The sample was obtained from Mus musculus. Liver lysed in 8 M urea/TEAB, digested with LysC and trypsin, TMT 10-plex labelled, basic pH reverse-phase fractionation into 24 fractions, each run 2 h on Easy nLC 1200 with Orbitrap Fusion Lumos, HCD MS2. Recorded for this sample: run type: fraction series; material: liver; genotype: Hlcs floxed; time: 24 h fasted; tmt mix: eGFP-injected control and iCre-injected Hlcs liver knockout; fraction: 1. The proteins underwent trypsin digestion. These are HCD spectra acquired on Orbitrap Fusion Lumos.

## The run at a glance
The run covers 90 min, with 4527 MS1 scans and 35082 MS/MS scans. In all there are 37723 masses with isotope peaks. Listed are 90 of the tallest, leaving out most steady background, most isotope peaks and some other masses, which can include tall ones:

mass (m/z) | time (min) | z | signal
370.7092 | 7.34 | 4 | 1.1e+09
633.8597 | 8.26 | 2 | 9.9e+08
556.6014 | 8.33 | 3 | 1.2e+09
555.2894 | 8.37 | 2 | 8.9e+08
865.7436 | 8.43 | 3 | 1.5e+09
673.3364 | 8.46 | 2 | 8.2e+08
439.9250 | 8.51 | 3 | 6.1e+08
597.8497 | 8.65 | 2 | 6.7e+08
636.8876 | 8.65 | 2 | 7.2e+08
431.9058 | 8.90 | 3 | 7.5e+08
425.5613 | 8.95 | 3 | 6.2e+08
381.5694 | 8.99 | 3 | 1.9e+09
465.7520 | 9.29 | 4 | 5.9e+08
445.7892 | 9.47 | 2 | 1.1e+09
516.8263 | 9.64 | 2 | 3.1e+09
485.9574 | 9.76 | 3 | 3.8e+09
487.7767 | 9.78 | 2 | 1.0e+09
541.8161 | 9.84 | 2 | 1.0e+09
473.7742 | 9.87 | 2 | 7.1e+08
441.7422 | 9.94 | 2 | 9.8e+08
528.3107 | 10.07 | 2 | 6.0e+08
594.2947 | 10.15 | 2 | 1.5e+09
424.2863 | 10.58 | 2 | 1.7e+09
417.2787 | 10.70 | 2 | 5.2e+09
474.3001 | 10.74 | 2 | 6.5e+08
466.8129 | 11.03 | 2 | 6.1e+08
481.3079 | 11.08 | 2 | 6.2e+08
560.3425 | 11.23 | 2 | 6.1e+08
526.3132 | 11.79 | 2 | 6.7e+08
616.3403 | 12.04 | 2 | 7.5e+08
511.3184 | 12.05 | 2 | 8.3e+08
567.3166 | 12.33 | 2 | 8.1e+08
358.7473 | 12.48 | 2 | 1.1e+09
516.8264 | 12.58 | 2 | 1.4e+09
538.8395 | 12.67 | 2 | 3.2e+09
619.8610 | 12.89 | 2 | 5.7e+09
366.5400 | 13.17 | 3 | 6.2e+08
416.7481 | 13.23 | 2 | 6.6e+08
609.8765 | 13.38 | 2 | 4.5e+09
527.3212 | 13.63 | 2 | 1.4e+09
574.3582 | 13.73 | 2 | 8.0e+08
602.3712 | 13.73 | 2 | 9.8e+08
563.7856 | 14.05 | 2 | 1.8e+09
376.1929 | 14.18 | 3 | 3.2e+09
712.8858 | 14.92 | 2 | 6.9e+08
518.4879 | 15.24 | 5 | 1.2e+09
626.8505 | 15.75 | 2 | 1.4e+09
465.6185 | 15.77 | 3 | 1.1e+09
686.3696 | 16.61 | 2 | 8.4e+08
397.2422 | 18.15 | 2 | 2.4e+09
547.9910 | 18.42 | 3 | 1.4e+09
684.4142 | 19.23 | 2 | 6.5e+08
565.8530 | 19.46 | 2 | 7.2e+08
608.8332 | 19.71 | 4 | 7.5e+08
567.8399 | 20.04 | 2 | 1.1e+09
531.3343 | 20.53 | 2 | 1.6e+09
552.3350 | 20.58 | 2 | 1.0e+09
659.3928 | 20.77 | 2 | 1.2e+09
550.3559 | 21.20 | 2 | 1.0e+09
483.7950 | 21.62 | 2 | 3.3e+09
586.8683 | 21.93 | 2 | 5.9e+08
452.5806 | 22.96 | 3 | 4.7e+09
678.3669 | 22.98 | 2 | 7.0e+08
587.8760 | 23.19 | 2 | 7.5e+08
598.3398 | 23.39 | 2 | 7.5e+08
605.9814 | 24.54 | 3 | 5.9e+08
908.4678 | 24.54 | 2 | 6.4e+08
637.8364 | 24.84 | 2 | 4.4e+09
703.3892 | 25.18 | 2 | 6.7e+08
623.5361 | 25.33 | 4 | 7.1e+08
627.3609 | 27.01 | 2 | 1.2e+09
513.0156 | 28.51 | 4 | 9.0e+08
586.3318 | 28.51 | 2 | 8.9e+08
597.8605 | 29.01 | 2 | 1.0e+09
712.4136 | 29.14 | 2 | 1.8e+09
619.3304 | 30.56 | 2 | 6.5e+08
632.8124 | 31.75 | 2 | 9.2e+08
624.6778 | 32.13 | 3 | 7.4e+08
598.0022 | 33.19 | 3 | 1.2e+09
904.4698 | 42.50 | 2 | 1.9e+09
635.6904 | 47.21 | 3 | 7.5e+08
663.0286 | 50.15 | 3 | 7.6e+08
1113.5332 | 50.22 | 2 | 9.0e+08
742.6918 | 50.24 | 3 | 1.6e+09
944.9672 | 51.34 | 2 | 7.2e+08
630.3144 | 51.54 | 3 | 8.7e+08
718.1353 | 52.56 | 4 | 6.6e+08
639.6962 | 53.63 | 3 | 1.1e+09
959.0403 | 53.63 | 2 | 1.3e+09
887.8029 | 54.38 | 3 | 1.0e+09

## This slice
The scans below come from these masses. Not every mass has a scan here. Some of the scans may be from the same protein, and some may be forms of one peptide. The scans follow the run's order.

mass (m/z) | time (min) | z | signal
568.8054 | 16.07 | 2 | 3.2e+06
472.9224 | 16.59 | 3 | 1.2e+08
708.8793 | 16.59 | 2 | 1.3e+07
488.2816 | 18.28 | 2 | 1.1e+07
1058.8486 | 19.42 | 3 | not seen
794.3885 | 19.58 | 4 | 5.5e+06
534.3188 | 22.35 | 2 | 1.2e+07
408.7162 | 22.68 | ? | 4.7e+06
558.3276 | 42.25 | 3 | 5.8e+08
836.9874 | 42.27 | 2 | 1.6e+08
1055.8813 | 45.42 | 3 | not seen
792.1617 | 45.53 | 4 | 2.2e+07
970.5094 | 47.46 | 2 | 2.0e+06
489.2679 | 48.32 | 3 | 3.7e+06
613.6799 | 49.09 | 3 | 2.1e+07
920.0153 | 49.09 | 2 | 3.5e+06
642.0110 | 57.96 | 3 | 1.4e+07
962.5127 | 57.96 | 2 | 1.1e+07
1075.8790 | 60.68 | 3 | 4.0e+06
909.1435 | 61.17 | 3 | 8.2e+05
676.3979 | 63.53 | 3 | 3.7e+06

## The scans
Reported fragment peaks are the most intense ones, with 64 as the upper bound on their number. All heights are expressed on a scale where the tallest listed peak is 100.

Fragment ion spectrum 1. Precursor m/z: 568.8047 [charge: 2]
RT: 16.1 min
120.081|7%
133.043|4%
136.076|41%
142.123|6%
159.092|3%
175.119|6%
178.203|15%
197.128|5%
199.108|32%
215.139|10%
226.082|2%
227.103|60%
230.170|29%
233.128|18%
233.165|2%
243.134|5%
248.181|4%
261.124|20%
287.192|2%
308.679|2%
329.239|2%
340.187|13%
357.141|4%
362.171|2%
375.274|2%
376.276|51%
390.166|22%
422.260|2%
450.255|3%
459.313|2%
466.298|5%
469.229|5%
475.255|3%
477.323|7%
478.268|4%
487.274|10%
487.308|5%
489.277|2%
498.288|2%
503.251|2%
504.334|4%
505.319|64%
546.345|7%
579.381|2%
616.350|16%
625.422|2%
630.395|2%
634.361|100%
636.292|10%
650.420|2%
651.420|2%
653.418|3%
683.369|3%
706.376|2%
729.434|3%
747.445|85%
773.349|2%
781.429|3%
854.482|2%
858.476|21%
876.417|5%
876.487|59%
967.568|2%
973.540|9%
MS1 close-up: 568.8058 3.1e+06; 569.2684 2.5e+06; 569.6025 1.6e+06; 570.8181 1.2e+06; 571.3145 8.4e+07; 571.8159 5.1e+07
Leading candidate: YPEIEEK(+229.16), probability 0.99
From: Cytochrome P450 2E1 (Cyp2e1, Q05421)
Marked peaks: y3+ (634.361), y4+ (747.445), y2+ (505.319), internal PE (227.103), y5+ (876.487), y1+ (376.276), imm Y (136.076), internal PE-CO (199.108), intact tag (230.170), b3+ (390.166), y5-H2O+ (858.476), b2+ (261.124), a2+ (233.128), y3-H2O+ (616.350), internal PEI (340.187), y6++ (487.274), internal EI-CO (215.139), y6+ (973.540), y2-H2O+ (487.308), internal PEIE (469.229), internal EI (243.134), y6-H2O++ (478.268), a4+ (475.255), y4-H2O+ (729.434), b4+ (503.251), a3+ (362.171)

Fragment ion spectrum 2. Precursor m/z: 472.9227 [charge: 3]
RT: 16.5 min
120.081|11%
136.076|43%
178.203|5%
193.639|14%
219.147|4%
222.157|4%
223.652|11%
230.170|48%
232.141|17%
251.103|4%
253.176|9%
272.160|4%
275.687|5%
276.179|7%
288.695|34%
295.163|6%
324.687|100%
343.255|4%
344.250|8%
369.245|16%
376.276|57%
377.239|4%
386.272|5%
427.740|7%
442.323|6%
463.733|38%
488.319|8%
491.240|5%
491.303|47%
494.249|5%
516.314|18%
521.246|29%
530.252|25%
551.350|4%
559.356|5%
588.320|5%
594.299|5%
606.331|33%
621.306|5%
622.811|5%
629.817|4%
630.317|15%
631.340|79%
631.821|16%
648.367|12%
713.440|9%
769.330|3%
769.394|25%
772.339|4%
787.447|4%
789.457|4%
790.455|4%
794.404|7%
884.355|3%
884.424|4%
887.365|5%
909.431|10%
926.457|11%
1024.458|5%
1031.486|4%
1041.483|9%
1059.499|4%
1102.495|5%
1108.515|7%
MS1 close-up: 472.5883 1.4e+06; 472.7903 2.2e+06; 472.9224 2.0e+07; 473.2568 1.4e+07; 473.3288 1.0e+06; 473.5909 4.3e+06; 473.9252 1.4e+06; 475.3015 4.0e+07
Leading candidate: (+229.16)-RFDYDDK(+229.16), probability 0.99
From: Cytochrome P450 2E1 (Cyp2e1, Q05421)
Marked peaks: b3++ (324.687), b3-NH3+ (631.340), y1+ (376.276), intact tag (230.170), y2+ (491.303), imm Y (136.076), b5++ (463.733), y3+ (606.331), b6++ (521.246), y4+ (769.394), b2-NH3+ (516.314), b1++ (193.639), b3+ (648.367), imm F (120.081), b5+ (926.457), b5-NH3+ (909.431), b6+ (1041.483), b4-NH3+ (794.404), b6-NH3+ (1024.458), y3-H2O+ (588.320), b1+ (386.272), y5+ (884.424), y6+ (1031.486)

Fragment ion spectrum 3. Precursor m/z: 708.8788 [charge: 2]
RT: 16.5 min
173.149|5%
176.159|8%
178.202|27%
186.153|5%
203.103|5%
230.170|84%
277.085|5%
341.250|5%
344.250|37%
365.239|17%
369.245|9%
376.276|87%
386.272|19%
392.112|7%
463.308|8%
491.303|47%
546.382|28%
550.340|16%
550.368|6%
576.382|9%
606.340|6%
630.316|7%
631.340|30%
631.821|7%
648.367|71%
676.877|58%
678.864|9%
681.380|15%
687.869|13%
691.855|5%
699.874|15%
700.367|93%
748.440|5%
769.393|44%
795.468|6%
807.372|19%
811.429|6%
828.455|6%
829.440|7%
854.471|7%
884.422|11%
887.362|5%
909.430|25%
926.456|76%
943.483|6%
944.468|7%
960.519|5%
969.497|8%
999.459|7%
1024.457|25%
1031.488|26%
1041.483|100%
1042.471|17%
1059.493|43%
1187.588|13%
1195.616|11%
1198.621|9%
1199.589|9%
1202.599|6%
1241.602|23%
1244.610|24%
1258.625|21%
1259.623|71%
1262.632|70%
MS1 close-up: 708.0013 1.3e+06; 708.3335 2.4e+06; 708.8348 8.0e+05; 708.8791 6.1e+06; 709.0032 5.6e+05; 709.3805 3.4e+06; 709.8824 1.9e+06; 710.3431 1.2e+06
The same neutral mass as scan 2, in a different charge state and at about the same time. Shared peaks include that scan's b3+, b5+, b6+, y1+, y2+, y4+, y5+ and y6+.
Leading candidate: (+229.16)-RFDYDDK(+229.16), probability 0.99
From: Cytochrome P450 2E1 (Cyp2e1, Q05421)
Marked peaks: b6+ (1041.483), precursor-NH3++ (700.367), y1+ (376.276), intact tag (230.170), b5+ (926.456), b3+ (648.367), y2+ (491.303), y4+ (769.393), b3-NH3+ (631.340), y6+ (1031.488), b6-NH3+ (1024.457), b5-NH3+ (909.430), b1+ (386.272), precursor-H2O++ (699.874), y5+ (884.422), b4+ (811.429)

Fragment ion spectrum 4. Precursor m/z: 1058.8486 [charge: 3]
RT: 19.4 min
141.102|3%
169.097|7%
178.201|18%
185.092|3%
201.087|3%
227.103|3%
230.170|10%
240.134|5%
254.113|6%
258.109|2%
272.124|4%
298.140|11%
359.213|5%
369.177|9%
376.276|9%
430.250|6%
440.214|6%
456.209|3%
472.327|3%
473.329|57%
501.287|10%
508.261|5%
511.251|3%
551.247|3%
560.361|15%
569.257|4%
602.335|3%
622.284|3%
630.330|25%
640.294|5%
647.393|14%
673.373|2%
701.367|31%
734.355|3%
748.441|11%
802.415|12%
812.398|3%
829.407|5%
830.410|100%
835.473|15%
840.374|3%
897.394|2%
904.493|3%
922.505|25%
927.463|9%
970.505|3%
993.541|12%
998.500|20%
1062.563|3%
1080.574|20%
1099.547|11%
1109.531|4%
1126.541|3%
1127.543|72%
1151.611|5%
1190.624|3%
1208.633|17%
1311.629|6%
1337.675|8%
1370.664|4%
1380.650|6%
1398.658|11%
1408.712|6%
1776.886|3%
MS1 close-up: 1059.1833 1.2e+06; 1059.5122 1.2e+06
Leading candidate: (+229.16)-EAAEAEPAEPSSPAAEAEGASASSTSSPK(+229.16), probability 0.99
From: Myristoylated alanine-rich C-kinase substrate (Marcks, P26645)
Marked peaks: b6+ (830.410), b9+ (1127.543), y2+ (473.329), b5+ (701.367), y7+ (922.505), b4+ (630.330), y9+ (1080.574), b8+ (998.500), y11+ (1208.633), y6+ (835.473), y3+ (560.361), y4+ (647.393), a6+ (802.415), y8+ (993.541), y5+ (748.441), a9+ (1099.547), internal AEP (298.140), b12+ (1398.658), intact tag (230.170), b3+ (501.287), internal AEPA (369.177), y1+ (376.276), b7+ (927.463), y12+ (1337.675), internal PA (169.097), b2+ (430.250), y13+ (1408.712), b12-H2O+ (1380.650), internal PSSPA (440.214), b11+ (1311.629), internal AAE-H2O (254.113), y10+ (1151.611), internal PAA (240.134), b1+ (359.213), internal PAEPSS (569.257), b9-H2O+ (1109.531), internal AAE (272.124), a12+ (1370.664), internal AE (201.087), internal PA-CO (141.102), a8+ (970.505), internal PSSPAA (511.251), y7-H2O+ (904.493), a4+ (602.335), b6-H2O+ (812.398), internal EP (227.103), internal PS (185.092), y11-H2O+ (1190.624), y9-H2O+ (1062.563), y17+ (1776.886), internal AEG (258.109), a5+ (673.373)

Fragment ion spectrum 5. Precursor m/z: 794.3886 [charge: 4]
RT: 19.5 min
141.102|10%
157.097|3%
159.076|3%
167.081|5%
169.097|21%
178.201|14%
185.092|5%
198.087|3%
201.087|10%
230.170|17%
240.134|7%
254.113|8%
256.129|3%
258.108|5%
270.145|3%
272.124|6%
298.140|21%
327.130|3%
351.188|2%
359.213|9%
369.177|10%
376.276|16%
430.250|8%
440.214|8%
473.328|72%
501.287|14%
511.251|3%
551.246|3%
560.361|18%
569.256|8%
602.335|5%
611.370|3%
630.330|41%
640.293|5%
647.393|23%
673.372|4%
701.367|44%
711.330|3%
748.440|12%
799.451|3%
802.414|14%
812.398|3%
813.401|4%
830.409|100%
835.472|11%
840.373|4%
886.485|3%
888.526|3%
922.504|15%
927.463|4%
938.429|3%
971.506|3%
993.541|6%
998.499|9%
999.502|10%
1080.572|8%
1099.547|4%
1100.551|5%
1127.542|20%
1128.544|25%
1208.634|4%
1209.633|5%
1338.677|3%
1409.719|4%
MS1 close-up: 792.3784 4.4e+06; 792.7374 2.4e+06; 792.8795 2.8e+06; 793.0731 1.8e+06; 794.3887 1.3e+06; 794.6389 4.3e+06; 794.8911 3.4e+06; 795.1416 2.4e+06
Same neutral mass as scan 4, in a different charge state and at about the same time. Shared peaks include that scan's y3+, y4+, y5+, y6+, y7+, y8+, y9+ and y11+.
Leading candidate: (+229.16)-EAAEAEPAEPSSPAAEAEGASASSTSSPK(+229.16), probability 0.99
From: Myristoylated alanine-rich C-kinase substrate (Marcks, P26645)
Marked peaks: b6+ (830.409), y2+ (473.328), b5+ (701.367), b4+ (630.330), b9+ isotope (1128.544), y4+ (647.393), internal AEP (298.140), internal PA (169.097), b9+ (1127.542), y3+ (560.361), intact tag (230.170), y1+ (376.276), y7+ (922.504), b3+ (501.287), a6+ (802.414), y5+ (748.440), y6+ (835.472), internal AE (201.087), b8+ isotope (999.502), internal AEPA (369.177), internal PA-CO (141.102), b8+ (998.499), b1+ (359.213), b2+ (430.250), internal PAEPSS (569.256), internal PSSPA (440.214), y9+ (1080.572), internal AAE-H2O (254.113), internal PAA (240.134), y8+ (993.541), internal AAE (272.124), a4+ (602.335), y11+ isotope (1209.633), internal PS-H2O (167.081), internal PS (185.092), internal AEG (258.108), a9+ isotope (1100.551), b7+ (927.463), a9+ (1099.547), a5+ (673.372), y11+ (1208.634), b6-H2O+ (812.398), internal PS-CO (157.097), internal AS (159.076), internal SPA (256.129), internal PSSPAA (511.251)

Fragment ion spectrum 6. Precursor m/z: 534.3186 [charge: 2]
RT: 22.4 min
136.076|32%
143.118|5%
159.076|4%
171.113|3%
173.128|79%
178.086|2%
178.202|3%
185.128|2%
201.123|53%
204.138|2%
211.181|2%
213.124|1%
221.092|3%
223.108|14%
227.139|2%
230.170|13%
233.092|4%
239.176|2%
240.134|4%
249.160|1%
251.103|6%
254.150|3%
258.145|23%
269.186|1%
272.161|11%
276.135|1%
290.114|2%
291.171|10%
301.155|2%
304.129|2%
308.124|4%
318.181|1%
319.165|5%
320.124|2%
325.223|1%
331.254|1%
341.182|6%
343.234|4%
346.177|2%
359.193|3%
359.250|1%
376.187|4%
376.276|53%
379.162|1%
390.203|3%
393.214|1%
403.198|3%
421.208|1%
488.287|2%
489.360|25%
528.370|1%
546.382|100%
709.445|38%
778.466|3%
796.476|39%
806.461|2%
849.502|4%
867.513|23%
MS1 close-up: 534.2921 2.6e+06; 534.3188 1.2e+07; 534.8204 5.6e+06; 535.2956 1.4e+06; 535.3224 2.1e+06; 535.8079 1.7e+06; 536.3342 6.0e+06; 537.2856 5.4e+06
Leading candidate: SLASYGLK(+229.16), probability 0.99
From: Protein DDI1 homolog 2 (Ddi2, A2ADY9)
Marked peaks: y3+ (546.382), a2+ (173.128), y1+ (376.276), b2+ (201.123), y5+ (796.476), y4+ (709.445), imm Y (136.076), y2+ (489.360), y6+ (867.513), internal SY-CO (223.108), intact tag (230.170), b3+ (272.161), internal SY (251.103), b4-H2O+ (341.182), internal GL-CO (143.118), internal AS (159.076), internal SYG (308.124), internal SY-H2O (233.092), y6-H2O+ (849.502), b3-H2O+ (254.150), internal YG (221.092), b4+ (359.193), y5-H2O+ (778.466), internal GL (171.113), internal SYG-H2O (290.114), internal LA (185.128), internal ASYG (379.162), internal SYGL (421.208), y3-H2O+ (528.370), y1-NH3+ (359.250)

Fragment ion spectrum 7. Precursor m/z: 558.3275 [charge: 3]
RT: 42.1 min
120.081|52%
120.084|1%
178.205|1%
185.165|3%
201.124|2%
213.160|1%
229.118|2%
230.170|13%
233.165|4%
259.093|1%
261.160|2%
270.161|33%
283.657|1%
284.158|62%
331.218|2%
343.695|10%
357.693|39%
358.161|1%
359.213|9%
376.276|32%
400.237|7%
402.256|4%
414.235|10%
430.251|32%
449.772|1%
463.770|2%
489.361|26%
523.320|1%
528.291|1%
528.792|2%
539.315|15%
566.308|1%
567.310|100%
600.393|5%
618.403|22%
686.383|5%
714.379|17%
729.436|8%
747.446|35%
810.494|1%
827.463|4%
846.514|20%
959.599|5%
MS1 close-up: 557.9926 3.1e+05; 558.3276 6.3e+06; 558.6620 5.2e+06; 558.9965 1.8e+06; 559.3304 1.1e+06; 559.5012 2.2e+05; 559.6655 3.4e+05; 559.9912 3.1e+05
Leading candidate: (+229.16)-EAHFLVEELK(+229.16), probability 0.99
From: Cytochrome P450 2E1 (Cyp2e1, Q05421)
Marked peaks: b3+ (567.310), b3++ (284.158), imm F (120.081), b4++ (357.693), y4+ (747.446), b2+ (430.251), y1+ (376.276), y2+ (489.361), y3+ (618.403), y5+ (846.514), b4+ (714.379), a3+ (539.315), intact tag (230.170), b5++ (414.235), b1+ (359.213), y4-H2O+ (729.436), y3-H2O+ (600.393), y6+ (959.599), a4+ (686.383), b5+ (827.463), a2+ (402.256), internal FL-CO (233.165), internal LV-CO (185.165), internal VE (229.118), internal FL (261.160), b6++ (463.770), internal VE-CO (201.124), a1+ (331.218), internal VEE (358.161), internal EE (259.093), internal LV (213.160), b7++ (528.291)

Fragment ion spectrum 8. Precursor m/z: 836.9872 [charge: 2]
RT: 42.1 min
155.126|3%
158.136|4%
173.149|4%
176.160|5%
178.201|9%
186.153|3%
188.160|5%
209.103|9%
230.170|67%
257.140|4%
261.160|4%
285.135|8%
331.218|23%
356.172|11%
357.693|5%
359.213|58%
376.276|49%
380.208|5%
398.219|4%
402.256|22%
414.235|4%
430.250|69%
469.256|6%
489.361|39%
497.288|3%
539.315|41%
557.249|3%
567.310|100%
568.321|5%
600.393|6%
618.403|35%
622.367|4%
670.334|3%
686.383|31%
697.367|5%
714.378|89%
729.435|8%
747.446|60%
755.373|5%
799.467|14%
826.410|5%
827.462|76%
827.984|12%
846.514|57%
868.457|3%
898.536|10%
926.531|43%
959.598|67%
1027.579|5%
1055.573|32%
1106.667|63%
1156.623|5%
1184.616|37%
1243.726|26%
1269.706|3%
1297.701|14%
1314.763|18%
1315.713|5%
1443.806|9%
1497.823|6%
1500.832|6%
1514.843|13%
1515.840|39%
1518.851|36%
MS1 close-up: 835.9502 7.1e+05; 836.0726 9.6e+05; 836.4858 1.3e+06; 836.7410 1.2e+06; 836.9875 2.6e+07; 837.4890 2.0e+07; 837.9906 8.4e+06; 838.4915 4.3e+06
The same neutral mass as scan 7, at another charge and at about the same time. Recurring here: that scan's b5+, b5++, y1+, y2+, y3+, y4+, y5+ and y6+.
Leading candidate: (+229.16)-EAHFLVEELK(+229.16), probability 0.99
From: Cytochrome P450 2E1 (Cyp2e1, Q05421)
Marked peaks: b3+ (567.310), b4+ (714.378), b5+ (827.462), b2+ (430.250), intact tag (230.170), y6+ (959.598), y7+ (1106.667), y4+ (747.446), b1+ (359.213), y5+ (846.514), y1+ (376.276), b6+ (926.531), a3+ (539.315), y2+ (489.361), b8+ (1184.616), y3+ (618.403), b7+ (1055.573), a4+ (686.383), y8+ (1243.726), a1+ (331.218), a2+ (402.256), y9+ (1314.763), b9+ (1297.701), a5+ (799.467), precursor-H2O++ (827.984), internal AHF (356.172), a6+ (898.536), internal AH (209.103), internal HF (285.135), y4-H2O+ (729.435), y3-H2O+ (600.393), internal AHFL (469.256), a8+ (1156.623), a7+ (1027.579), internal HFL (398.219), internal HF-CO (257.140), b5++ (414.235), y8++ (622.367), internal FL (261.160), a9+ (1269.706), internal HFLV (497.288)

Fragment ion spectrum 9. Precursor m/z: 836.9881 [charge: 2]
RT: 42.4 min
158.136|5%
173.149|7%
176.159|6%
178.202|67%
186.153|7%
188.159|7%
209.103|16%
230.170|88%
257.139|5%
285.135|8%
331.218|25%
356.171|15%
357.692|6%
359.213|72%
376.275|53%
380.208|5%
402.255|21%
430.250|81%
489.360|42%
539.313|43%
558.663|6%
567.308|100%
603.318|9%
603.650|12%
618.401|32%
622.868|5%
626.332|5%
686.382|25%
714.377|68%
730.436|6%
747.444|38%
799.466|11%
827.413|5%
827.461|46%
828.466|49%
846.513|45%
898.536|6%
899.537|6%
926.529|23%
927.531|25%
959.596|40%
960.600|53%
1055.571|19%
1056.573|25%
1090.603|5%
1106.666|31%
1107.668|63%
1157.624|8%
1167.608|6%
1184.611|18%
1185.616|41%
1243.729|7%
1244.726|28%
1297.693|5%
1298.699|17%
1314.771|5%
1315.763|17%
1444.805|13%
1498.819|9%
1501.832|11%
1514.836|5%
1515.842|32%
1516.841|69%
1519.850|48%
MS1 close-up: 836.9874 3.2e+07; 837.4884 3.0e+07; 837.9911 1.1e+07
The same neutral mass as scan 7, at another charge and at about the same time. Shared peaks include that scan's b4+, b5+, y1+, y2+, y3+, y4+, y5+ and y6+.
Leading candidate: (+229.16)-EAHFLVEELK(+229.16), probability 0.99
From: Cytochrome P450 2E1 (Cyp2e1, Q05421)
Marked peaks: b3+ (567.308), intact tag (230.170), b2+ (430.250), b1+ (359.213), b4+ (714.377), y1+ (376.275), precursor-NH3++ (828.466), b5+ (827.461), y5+ (846.513), a3+ (539.313), y2+ (489.360), y6+ (959.596), y4+ (747.444), y3+ (618.401), y7+ (1106.666), b6+ isotope (927.531), a1+ (331.218), a4+ (686.382), b6+ (926.529), a2+ (402.255), b7+ (1055.571), b8+ (1184.611), internal AH (209.103), internal AHF (356.171), a5+ (799.466), internal HF (285.135), y8+ (1243.729), a6+ isotope (899.537), a6+ (898.536), y9+ (1314.771), internal HF-CO (257.139), b9+ (1297.693)

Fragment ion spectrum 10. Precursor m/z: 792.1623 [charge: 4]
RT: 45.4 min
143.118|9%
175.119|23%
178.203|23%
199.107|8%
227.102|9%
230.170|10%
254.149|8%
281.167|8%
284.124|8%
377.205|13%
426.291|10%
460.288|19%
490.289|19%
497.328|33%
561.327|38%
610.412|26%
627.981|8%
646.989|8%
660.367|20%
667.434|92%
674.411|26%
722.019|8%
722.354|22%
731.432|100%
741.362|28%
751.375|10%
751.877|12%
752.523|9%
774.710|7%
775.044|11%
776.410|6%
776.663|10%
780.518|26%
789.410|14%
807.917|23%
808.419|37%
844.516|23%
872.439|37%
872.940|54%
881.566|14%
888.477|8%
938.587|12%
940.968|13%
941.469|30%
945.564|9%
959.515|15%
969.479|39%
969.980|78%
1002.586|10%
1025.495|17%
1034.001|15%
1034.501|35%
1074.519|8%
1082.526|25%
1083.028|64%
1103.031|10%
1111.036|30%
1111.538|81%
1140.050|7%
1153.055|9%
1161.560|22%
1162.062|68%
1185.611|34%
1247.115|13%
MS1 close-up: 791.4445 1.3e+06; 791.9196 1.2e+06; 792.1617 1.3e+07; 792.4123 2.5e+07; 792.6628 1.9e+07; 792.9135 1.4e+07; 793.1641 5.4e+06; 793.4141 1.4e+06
Leading candidate: (+229.16)-M(+15.99)LALGITGPEGHELC(+57.02)RPEAVEAEATLR, probability 0.99
From: Dihydropyrimidinase (Dpys, Q9EQF5)
Marked peaks: b5+ (731.432), b5-CH4SO+ (667.434), y17++ isotope (969.980), y19++ isotope (1083.028), y15++ isotope (872.940), y17++ (969.479), b3+ (561.327), y14++ isotope (808.419), y15++ (872.439), y18++ isotope (1034.501), y11+ (1185.611), b3-CH4SO+ (497.328), y20++ (1111.036), y16++ isotope (941.469), b6-CH4SO+ (780.518), b4+ (674.411), b4-CH4SO+ (610.412), y19++ (1082.526), y14++ (807.917), y1+ (175.119), b6+ (844.516), y21++ (1161.560), y6+ (660.367), y4+ (460.288), b2+ (490.289), y18-NH3++ (1025.495), y9+ (959.515), y18++ (1034.001), y7+ (789.410), b7-CH4SO+ (881.566), y16++ (940.968), b1+ (377.205), b8-CH4SO+ (938.587), y13++ isotope (751.877), y21+++ isotope (775.044), y13++ (751.375), b2-CH4SO+ (426.291), b8+ (1002.586), intact tag (230.170), y21-NH3++ (1153.055), b7+ (945.564), internal PE (227.102), internal GPE (284.124), y19+++ (722.019), y8+ (888.477), internal PE-CO (199.107), y21+++ (774.710), b13++ (776.410)

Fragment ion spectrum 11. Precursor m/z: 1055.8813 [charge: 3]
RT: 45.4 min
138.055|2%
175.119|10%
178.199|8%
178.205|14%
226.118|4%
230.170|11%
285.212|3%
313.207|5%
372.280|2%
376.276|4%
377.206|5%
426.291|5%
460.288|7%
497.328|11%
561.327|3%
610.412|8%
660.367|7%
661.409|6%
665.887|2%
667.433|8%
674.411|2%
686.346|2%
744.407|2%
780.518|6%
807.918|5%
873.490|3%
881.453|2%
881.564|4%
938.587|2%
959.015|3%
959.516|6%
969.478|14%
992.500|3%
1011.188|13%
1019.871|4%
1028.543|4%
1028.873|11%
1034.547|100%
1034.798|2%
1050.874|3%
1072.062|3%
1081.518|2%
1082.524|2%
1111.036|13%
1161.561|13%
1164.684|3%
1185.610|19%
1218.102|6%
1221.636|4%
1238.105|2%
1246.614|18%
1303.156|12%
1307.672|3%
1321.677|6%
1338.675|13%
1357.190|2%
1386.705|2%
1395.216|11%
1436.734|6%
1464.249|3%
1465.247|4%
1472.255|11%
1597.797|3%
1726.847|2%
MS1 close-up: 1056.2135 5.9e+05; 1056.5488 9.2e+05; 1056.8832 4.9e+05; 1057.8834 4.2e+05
The same neutral mass as scan 10, at another charge and at about the same time. Shared peaks include scan 10's y6+, y9+, y11+, y14++, y17++, y19++, y20++ and y21++.
Leading candidate: (+229.16)-M(+15.99)LALGITGPEGHELC(+57.02)RPEAVEAEATLR, probability 0.99
From: Dihydropyrimidinase (Dpys, Q9EQF5)
Marked peaks: precursor-CH4SO+++ (1034.547), y11+ (1185.610), y23++ (1246.614), y17++ (969.478), y20++ (1111.036), y21++ (1161.561), y25++ (1338.675), y24++ (1303.156), b3-CH4SO+ (497.328), intact tag (230.170), y26++ (1395.216), y1+ (175.119), b4-CH4SO+ (610.412), b5-CH4SO+ (667.433), y6+ (660.367), y4+ (460.288), y9+ (959.516), b6-CH4SO+ (780.518), y22++ (1218.102), b1+ (377.206), y14++ (807.918), b2-CH4SO+ (426.291), b7-CH4SO+ (881.564), y14-NH3+ (1597.797), b10-CH4SO+ (1164.684), b3+ (561.327), y19++ (1082.524), b4+ (674.411), y23-NH3++ (1238.105), y15-NH3+ (1726.847), b8-CH4SO+ (938.587), y26-NH3++ (1386.705)

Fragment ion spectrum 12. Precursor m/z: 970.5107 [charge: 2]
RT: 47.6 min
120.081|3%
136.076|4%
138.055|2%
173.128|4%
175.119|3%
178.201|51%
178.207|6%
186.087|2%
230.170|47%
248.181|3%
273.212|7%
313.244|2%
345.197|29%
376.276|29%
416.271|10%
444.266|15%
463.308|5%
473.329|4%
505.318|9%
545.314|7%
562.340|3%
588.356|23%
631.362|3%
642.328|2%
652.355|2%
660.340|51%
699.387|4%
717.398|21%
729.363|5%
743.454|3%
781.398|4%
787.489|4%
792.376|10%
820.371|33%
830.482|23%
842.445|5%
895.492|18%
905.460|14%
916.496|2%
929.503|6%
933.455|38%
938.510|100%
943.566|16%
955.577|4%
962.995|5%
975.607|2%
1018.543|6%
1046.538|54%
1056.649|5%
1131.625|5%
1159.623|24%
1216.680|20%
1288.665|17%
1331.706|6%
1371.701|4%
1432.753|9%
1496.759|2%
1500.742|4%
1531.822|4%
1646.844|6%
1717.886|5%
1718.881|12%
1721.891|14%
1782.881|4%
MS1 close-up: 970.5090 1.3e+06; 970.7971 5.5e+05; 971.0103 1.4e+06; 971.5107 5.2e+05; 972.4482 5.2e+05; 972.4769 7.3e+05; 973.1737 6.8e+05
Leading candidate: (+229.16)-DVTDC(+57.02)LLIEM(+15.99)EK(+229.16), probability 0.99
From: Cytochrome P450 2E1 (Cyp2e1, Q05421)
Marked peaks: precursor-CH4SO++ (938.510), b7+ (1046.538), b4+ (660.340), intact tag (230.170), b6+ (933.455), b5+ (820.371), b1+ (345.197), y1+ (376.276), b8+ (1159.623), y5-CH4SO+ (830.482), y3-CH4SO+ (588.356), y4-CH4SO+ (717.398), y8-CH4SO+ (1216.680), b9+ (1288.665), y6-CH4SO+ (943.566), b2+ (444.266), a6+ (905.460), a2+ (416.271), a5+ (792.376), y10-CH4SO+ (1432.753), y2+ (505.318), b3+ (545.314), y9-CH4SO+ (1331.706), a7+ (1018.543), a8+ (1131.625), y7-CH4SO+ (1056.649), y11-CH4SO+ (1531.822), y4+ (781.398), b11-CH4SO+ (1500.742), b10-CH4SO+ (1371.701), b4-H2O+ (642.328), y3+ (652.355), y10+ (1496.759)

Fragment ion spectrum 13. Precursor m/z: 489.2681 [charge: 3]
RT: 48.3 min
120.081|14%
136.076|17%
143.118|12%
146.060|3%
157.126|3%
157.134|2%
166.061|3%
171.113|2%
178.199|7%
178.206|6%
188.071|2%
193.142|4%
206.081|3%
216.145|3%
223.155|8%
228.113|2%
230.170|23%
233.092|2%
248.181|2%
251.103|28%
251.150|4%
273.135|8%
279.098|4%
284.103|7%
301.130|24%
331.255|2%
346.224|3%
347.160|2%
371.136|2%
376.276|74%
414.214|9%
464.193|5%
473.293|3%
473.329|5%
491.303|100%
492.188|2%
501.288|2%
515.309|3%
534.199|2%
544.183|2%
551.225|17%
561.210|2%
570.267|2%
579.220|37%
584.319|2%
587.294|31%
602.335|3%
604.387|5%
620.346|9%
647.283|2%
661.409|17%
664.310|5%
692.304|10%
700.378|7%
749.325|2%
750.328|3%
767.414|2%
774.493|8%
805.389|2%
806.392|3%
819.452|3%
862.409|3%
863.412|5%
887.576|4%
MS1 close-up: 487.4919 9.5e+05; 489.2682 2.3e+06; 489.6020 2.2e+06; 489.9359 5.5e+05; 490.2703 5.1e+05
Leading candidate: DYYHILGIDK(+229.16), probability 0.99
From: DnaJ homolog subfamily B member 4 (Dnajb4, Q9D832)
Marked peaks: y2+ (491.303), y1+ (376.276), b4+ (579.220), a2+ (251.103), internal YH (301.130), intact tag (230.170), y4+ (661.409), a4+ (551.225), imm Y (136.076), internal LG-CO (143.118), b5+ (692.304), internal YHI (414.214), internal YH-CO (273.135), internal HI-CO (223.155), y5+ (774.493), a5+ (664.310), internal YYH (464.193), y3+ (604.387), internal HI (251.150), b2+ (279.098), y6+ (887.576), y2-H2O+ (473.293), b7+ (862.409), internal LG (171.113), b4-H2O+ (561.210), b6+ (805.389)

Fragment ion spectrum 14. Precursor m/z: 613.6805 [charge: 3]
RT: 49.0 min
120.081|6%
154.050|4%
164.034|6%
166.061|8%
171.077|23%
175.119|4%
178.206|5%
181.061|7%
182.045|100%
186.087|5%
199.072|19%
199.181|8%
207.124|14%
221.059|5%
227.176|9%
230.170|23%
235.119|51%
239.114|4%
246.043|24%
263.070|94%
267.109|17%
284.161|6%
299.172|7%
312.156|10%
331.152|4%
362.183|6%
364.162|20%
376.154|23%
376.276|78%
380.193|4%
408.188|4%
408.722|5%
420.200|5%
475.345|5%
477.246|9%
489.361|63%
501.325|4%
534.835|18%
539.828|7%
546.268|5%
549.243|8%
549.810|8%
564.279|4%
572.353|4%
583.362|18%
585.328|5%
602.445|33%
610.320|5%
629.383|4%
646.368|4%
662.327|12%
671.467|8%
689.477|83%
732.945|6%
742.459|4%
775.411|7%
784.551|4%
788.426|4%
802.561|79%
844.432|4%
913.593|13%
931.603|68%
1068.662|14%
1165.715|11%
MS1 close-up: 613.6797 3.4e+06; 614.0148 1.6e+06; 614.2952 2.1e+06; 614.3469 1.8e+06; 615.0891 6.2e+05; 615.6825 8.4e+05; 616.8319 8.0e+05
Leading candidate: DM(+15.99)LLANPHELSLLK(+229.16), probability 0.99
From: Protein DDI1 homolog 2 (Ddi2, A2ADY9)
Marked peaks: b2+ (263.070), y4+ (689.477), y5+ (802.561), y1+ (376.276), y6+ (931.603), y2+ (489.361), internal PH (235.119), y3+ (602.445), b3+ (376.154), intact tag (230.170), internal PHE (364.162), b2-CH4SO+ (199.072), y8++ (583.362), y7++ (534.835), internal HE (267.109), internal PH-CO (207.124), y7+ (1068.662), y6-H2O+ (913.593), y8+ (1165.715), b3-CH4SO+ (312.156), internal LL (227.176), internal PHEL (477.246), internal LL-CO (199.181), y4-H2O+ (671.467), internal LAN (299.172), internal HEL-H2O (362.183), b6-CH4SO+ (610.320), internal ANPH (420.200), internal AN (186.087), internal HEL (380.193), internal HE-CO (239.114), y5-H2O+ (784.551), internal PHELS (564.279), b8-CH4SO+ (844.432)

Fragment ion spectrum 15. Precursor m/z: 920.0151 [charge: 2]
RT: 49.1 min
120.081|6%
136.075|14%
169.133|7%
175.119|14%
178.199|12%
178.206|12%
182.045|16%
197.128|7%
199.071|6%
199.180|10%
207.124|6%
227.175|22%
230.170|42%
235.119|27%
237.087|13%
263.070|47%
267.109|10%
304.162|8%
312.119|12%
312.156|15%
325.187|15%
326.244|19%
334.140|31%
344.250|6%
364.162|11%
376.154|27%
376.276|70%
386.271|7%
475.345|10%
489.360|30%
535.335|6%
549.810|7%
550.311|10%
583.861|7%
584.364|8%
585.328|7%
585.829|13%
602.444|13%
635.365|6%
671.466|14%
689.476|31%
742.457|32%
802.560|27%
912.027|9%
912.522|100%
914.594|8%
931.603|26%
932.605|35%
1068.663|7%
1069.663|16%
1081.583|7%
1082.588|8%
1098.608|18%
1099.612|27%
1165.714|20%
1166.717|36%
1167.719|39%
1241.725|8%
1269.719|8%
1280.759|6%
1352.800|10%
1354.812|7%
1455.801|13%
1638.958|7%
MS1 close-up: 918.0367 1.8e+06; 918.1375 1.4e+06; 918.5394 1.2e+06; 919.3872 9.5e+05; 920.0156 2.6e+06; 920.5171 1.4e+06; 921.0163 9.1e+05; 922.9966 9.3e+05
The same neutral mass as scan 14, at another charge and at about the same time. The peaks in common include that scan's y1+, y2+, y3+, y4+, y5+, y6+, y7+ and y8+.
Leading candidate: DM(+15.99)LLANPHELSLLK(+229.16), probability 0.99
From: Protein DDI1 homolog 2 (Ddi2, A2ADY9)
Marked peaks: y1+ (376.276), b2+ (263.070), intact tag (230.170), y4+ (689.476), y2+ (489.360), b3+ (376.154), y5+ (802.560), y6+ (931.603), y8+ (1165.714), b3-CH4SO+ (312.156), y4-H2O+ (671.466), y3+ (602.444), internal PHE (364.162), y7+ (1068.663), b2-CH4SO+ (199.071)

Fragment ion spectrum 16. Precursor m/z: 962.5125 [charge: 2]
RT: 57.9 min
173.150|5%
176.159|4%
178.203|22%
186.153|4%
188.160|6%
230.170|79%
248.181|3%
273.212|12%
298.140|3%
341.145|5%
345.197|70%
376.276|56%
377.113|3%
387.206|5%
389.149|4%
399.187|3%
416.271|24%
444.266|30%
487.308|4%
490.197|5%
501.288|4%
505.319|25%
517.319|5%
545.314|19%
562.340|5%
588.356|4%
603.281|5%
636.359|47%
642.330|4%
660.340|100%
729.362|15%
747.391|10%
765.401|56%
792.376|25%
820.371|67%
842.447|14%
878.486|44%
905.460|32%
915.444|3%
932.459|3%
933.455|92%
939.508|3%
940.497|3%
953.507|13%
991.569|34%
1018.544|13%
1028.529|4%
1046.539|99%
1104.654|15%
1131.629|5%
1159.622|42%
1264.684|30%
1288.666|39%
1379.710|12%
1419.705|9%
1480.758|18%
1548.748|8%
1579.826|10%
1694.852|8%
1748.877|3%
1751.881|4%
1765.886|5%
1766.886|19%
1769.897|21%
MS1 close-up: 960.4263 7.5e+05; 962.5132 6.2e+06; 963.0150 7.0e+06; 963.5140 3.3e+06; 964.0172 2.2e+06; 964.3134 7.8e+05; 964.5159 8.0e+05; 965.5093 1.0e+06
Relative to scan 12, the neutral mass is about 16.00 Da lighter. Shared peaks include that scan's b4+, b5+, b6+, b7+, b8+, b9+, y1+ and y2+. Shifted by that mass: scan 12's y3+ to 636.359, y4+ to 765.401, y10+ to 1480.758.
Leading candidate: (+229.16)-DVTDC(+57.02)LLIEMEK(+229.16), probability 0.99
From: Cytochrome P450 2E1 (Cyp2e1, Q05421)
Marked peaks: b4+ (660.340), b7+ (1046.539), b6+ (933.455), intact tag (230.170), b1+ (345.197), b5+ (820.371), y4+ (765.401), y1+ (376.276), y3+ (636.359), y5+ (878.486), b8+ (1159.622), b9+ (1288.666), y6+ (991.569), a6+ (905.460), b2+ (444.266), y8+ (1264.684), a5+ (792.376), y2+ (505.319), a2+ (416.271), b3+ (545.314), y10+ (1480.758), y7+ (1104.654), a7+ (1018.544), precursor-H2O++ (953.507), y9+ (1379.710), y4-H2O+ (747.391), y11+ (1579.826), b10+ (1419.705), b11+ (1548.748), a3+ (517.319), internal TDC(+57.02)L (490.197), internal C(+57.02)LL (387.206), a8+ (1131.629), b4-H2O+ (642.330), internal DC(+57.02)L (389.149), b7-H2O+ (1028.529), y2-H2O+ (487.308), internal TDC(+57.02) (377.113), b6-H2O+ (915.444)

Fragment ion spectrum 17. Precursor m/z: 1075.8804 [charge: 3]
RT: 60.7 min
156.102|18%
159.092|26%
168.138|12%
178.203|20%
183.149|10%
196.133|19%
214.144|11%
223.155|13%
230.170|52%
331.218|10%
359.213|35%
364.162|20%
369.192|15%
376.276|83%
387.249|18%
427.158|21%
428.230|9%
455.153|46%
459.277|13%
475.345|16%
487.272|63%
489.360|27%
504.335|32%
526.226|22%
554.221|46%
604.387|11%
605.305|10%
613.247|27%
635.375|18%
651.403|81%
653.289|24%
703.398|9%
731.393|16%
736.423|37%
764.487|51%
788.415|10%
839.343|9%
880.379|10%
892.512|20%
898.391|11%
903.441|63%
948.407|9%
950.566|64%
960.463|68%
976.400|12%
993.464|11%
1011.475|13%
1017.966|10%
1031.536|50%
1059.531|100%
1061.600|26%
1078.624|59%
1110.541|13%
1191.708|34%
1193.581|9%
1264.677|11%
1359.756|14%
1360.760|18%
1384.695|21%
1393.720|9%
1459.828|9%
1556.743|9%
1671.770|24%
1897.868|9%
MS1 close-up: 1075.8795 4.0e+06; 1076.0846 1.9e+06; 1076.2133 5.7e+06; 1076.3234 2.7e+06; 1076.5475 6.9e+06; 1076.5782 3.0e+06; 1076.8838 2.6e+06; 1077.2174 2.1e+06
Leading candidate: (+229.16)-EQPFGDGVPLDGDDPEHIQWIFQK(+229.16), probability 0.99
From: NEDD8-activating enzyme E1 catalytic subunit (Uba3, Q8C878)
Marked peaks: b8+ (1059.531), y1+ (376.276), y3+ (651.403), b7+ (960.463), y5+ (950.566), b2+ (487.272), b6+ (903.441), y6+ (1078.624), intact tag (230.170), y4+ (764.487), a8+ (1031.536), b1+ (359.213), y7+ (1191.708), y2+ (504.335), internal PLDGDD (613.247), y6-NH3+ (1061.600), imm W (159.092), b14+ (1671.770), b11+ (1384.695), internal PEH (364.162), b4+ (731.393), a2+ (459.277), b17++ (1017.966), a1+ (331.218), b5+ (788.415), internal PEHIQ (605.305), b16+ (1897.868), internal IQW (428.230), b13+ (1556.743), a4+ (703.398)

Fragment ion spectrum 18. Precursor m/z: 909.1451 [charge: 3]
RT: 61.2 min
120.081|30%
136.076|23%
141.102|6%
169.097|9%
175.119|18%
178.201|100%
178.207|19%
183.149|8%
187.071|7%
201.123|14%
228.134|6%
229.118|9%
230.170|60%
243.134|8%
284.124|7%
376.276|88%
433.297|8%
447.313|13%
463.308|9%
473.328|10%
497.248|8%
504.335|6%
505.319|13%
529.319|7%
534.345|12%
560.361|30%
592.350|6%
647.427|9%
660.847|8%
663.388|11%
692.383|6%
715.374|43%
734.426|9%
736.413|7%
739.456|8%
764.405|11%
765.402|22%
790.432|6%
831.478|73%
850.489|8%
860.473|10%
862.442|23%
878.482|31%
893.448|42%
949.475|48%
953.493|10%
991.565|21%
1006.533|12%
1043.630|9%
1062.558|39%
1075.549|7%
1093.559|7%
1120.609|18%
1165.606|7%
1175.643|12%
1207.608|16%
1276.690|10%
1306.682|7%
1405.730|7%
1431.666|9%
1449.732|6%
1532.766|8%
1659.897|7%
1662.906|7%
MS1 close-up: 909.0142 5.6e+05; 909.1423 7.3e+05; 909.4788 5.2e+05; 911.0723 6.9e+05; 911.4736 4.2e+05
Leading candidate: RNPEGPLEISNLETIISFPGGESLR, probability 0.99
From: Indoleamine 2,3-dioxygenase 2 (Ido2, Q8R0V5)
Marked peaks: y9+ (949.475), y7+ (715.374), b8+ (893.448), y10+ (1062.558), imm F (120.081), y8+ (862.442), y1+ (175.119), b11+ (1207.608), b9+ (1006.533), y11+ (1175.643), b7+ (764.405), y12+ (1276.690), b14-H2O+ (1532.766), b12++ (660.847), b4+ (497.248), internal PEG (284.124), b10-H2O+ (1075.549), a7+ (736.413), b10+ (1093.559), y13+ (1405.730), b13+ (1449.732)

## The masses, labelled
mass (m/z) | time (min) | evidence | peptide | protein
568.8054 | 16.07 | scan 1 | YPEIEEK(+229.16) | Cyp2e1
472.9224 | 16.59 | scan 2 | (+229.16)-RFDYDDK(+229.16) | Cyp2e1
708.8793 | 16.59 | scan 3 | (+229.16)-RFDYDDK(+229.16) | Cyp2e1
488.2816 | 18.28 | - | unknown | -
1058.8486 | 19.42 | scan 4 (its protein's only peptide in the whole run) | (+229.16)-EAAEAEPAEPSSPAAEAEGASASSTSSPK(+229.16) | Marcks (rests on one peptide)
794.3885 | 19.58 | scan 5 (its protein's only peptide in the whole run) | (+229.16)-EAAEAEPAEPSSPAAEAEGASASSTSSPK(+229.16) | Marcks (rests on one peptide)
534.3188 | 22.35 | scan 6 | SLASYGLK(+229.16) | Ddi2
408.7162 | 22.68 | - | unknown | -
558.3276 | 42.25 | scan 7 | (+229.16)-EAHFLVEELK(+229.16) | Cyp2e1
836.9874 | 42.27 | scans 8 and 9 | (+229.16)-EAHFLVEELK(+229.16) | Cyp2e1
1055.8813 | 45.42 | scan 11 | (+229.16)-M(+15.99)LALGITGPEGHELC(+57.02)RPEAVEAEATLR | Dpys
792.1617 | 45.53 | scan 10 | (+229.16)-M(+15.99)LALGITGPEGHELC(+57.02)RPEAVEAEATLR | Dpys
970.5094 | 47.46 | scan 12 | (+229.16)-DVTDC(+57.02)LLIEM(+15.99)EK(+229.16) | Cyp2e1
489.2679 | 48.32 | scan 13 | DYYHILGIDK(+229.16) | Dnajb4
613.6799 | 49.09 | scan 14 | DM(+15.99)LLANPHELSLLK(+229.16) | Ddi2
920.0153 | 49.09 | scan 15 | DM(+15.99)LLANPHELSLLK(+229.16) | Ddi2
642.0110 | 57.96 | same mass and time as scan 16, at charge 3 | (+229.16)-DVTDC(+57.02)LLIEMEK(+229.16) | Cyp2e1
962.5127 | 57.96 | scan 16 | (+229.16)-DVTDC(+57.02)LLIEMEK(+229.16) | Cyp2e1
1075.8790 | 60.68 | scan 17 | (+229.16)-EQPFGDGVPLDGDDPEHIQWIFQK(+229.16) | Uba3
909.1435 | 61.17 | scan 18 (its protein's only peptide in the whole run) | RNPEGPLEISNLETIISFPGGESLR | Ido2 (rests on one peptide)
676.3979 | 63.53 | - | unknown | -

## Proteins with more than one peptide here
- Scans 1, 2, 3, 7, 8, 9, 12 and 16: 4 peptides of Cytochrome P450 2E1 (Cyp2e1, Q05421). These scans cover residues 150-159, 188-194, 264-275 and 318-324 of its 493 residues.
- Scans 6, 14 and 15: 2 peptides of Protein DDI1 homolog 2 (Ddi2, A2ADY9). These scans cover residues 60-67 and 140-153 of its 399 residues.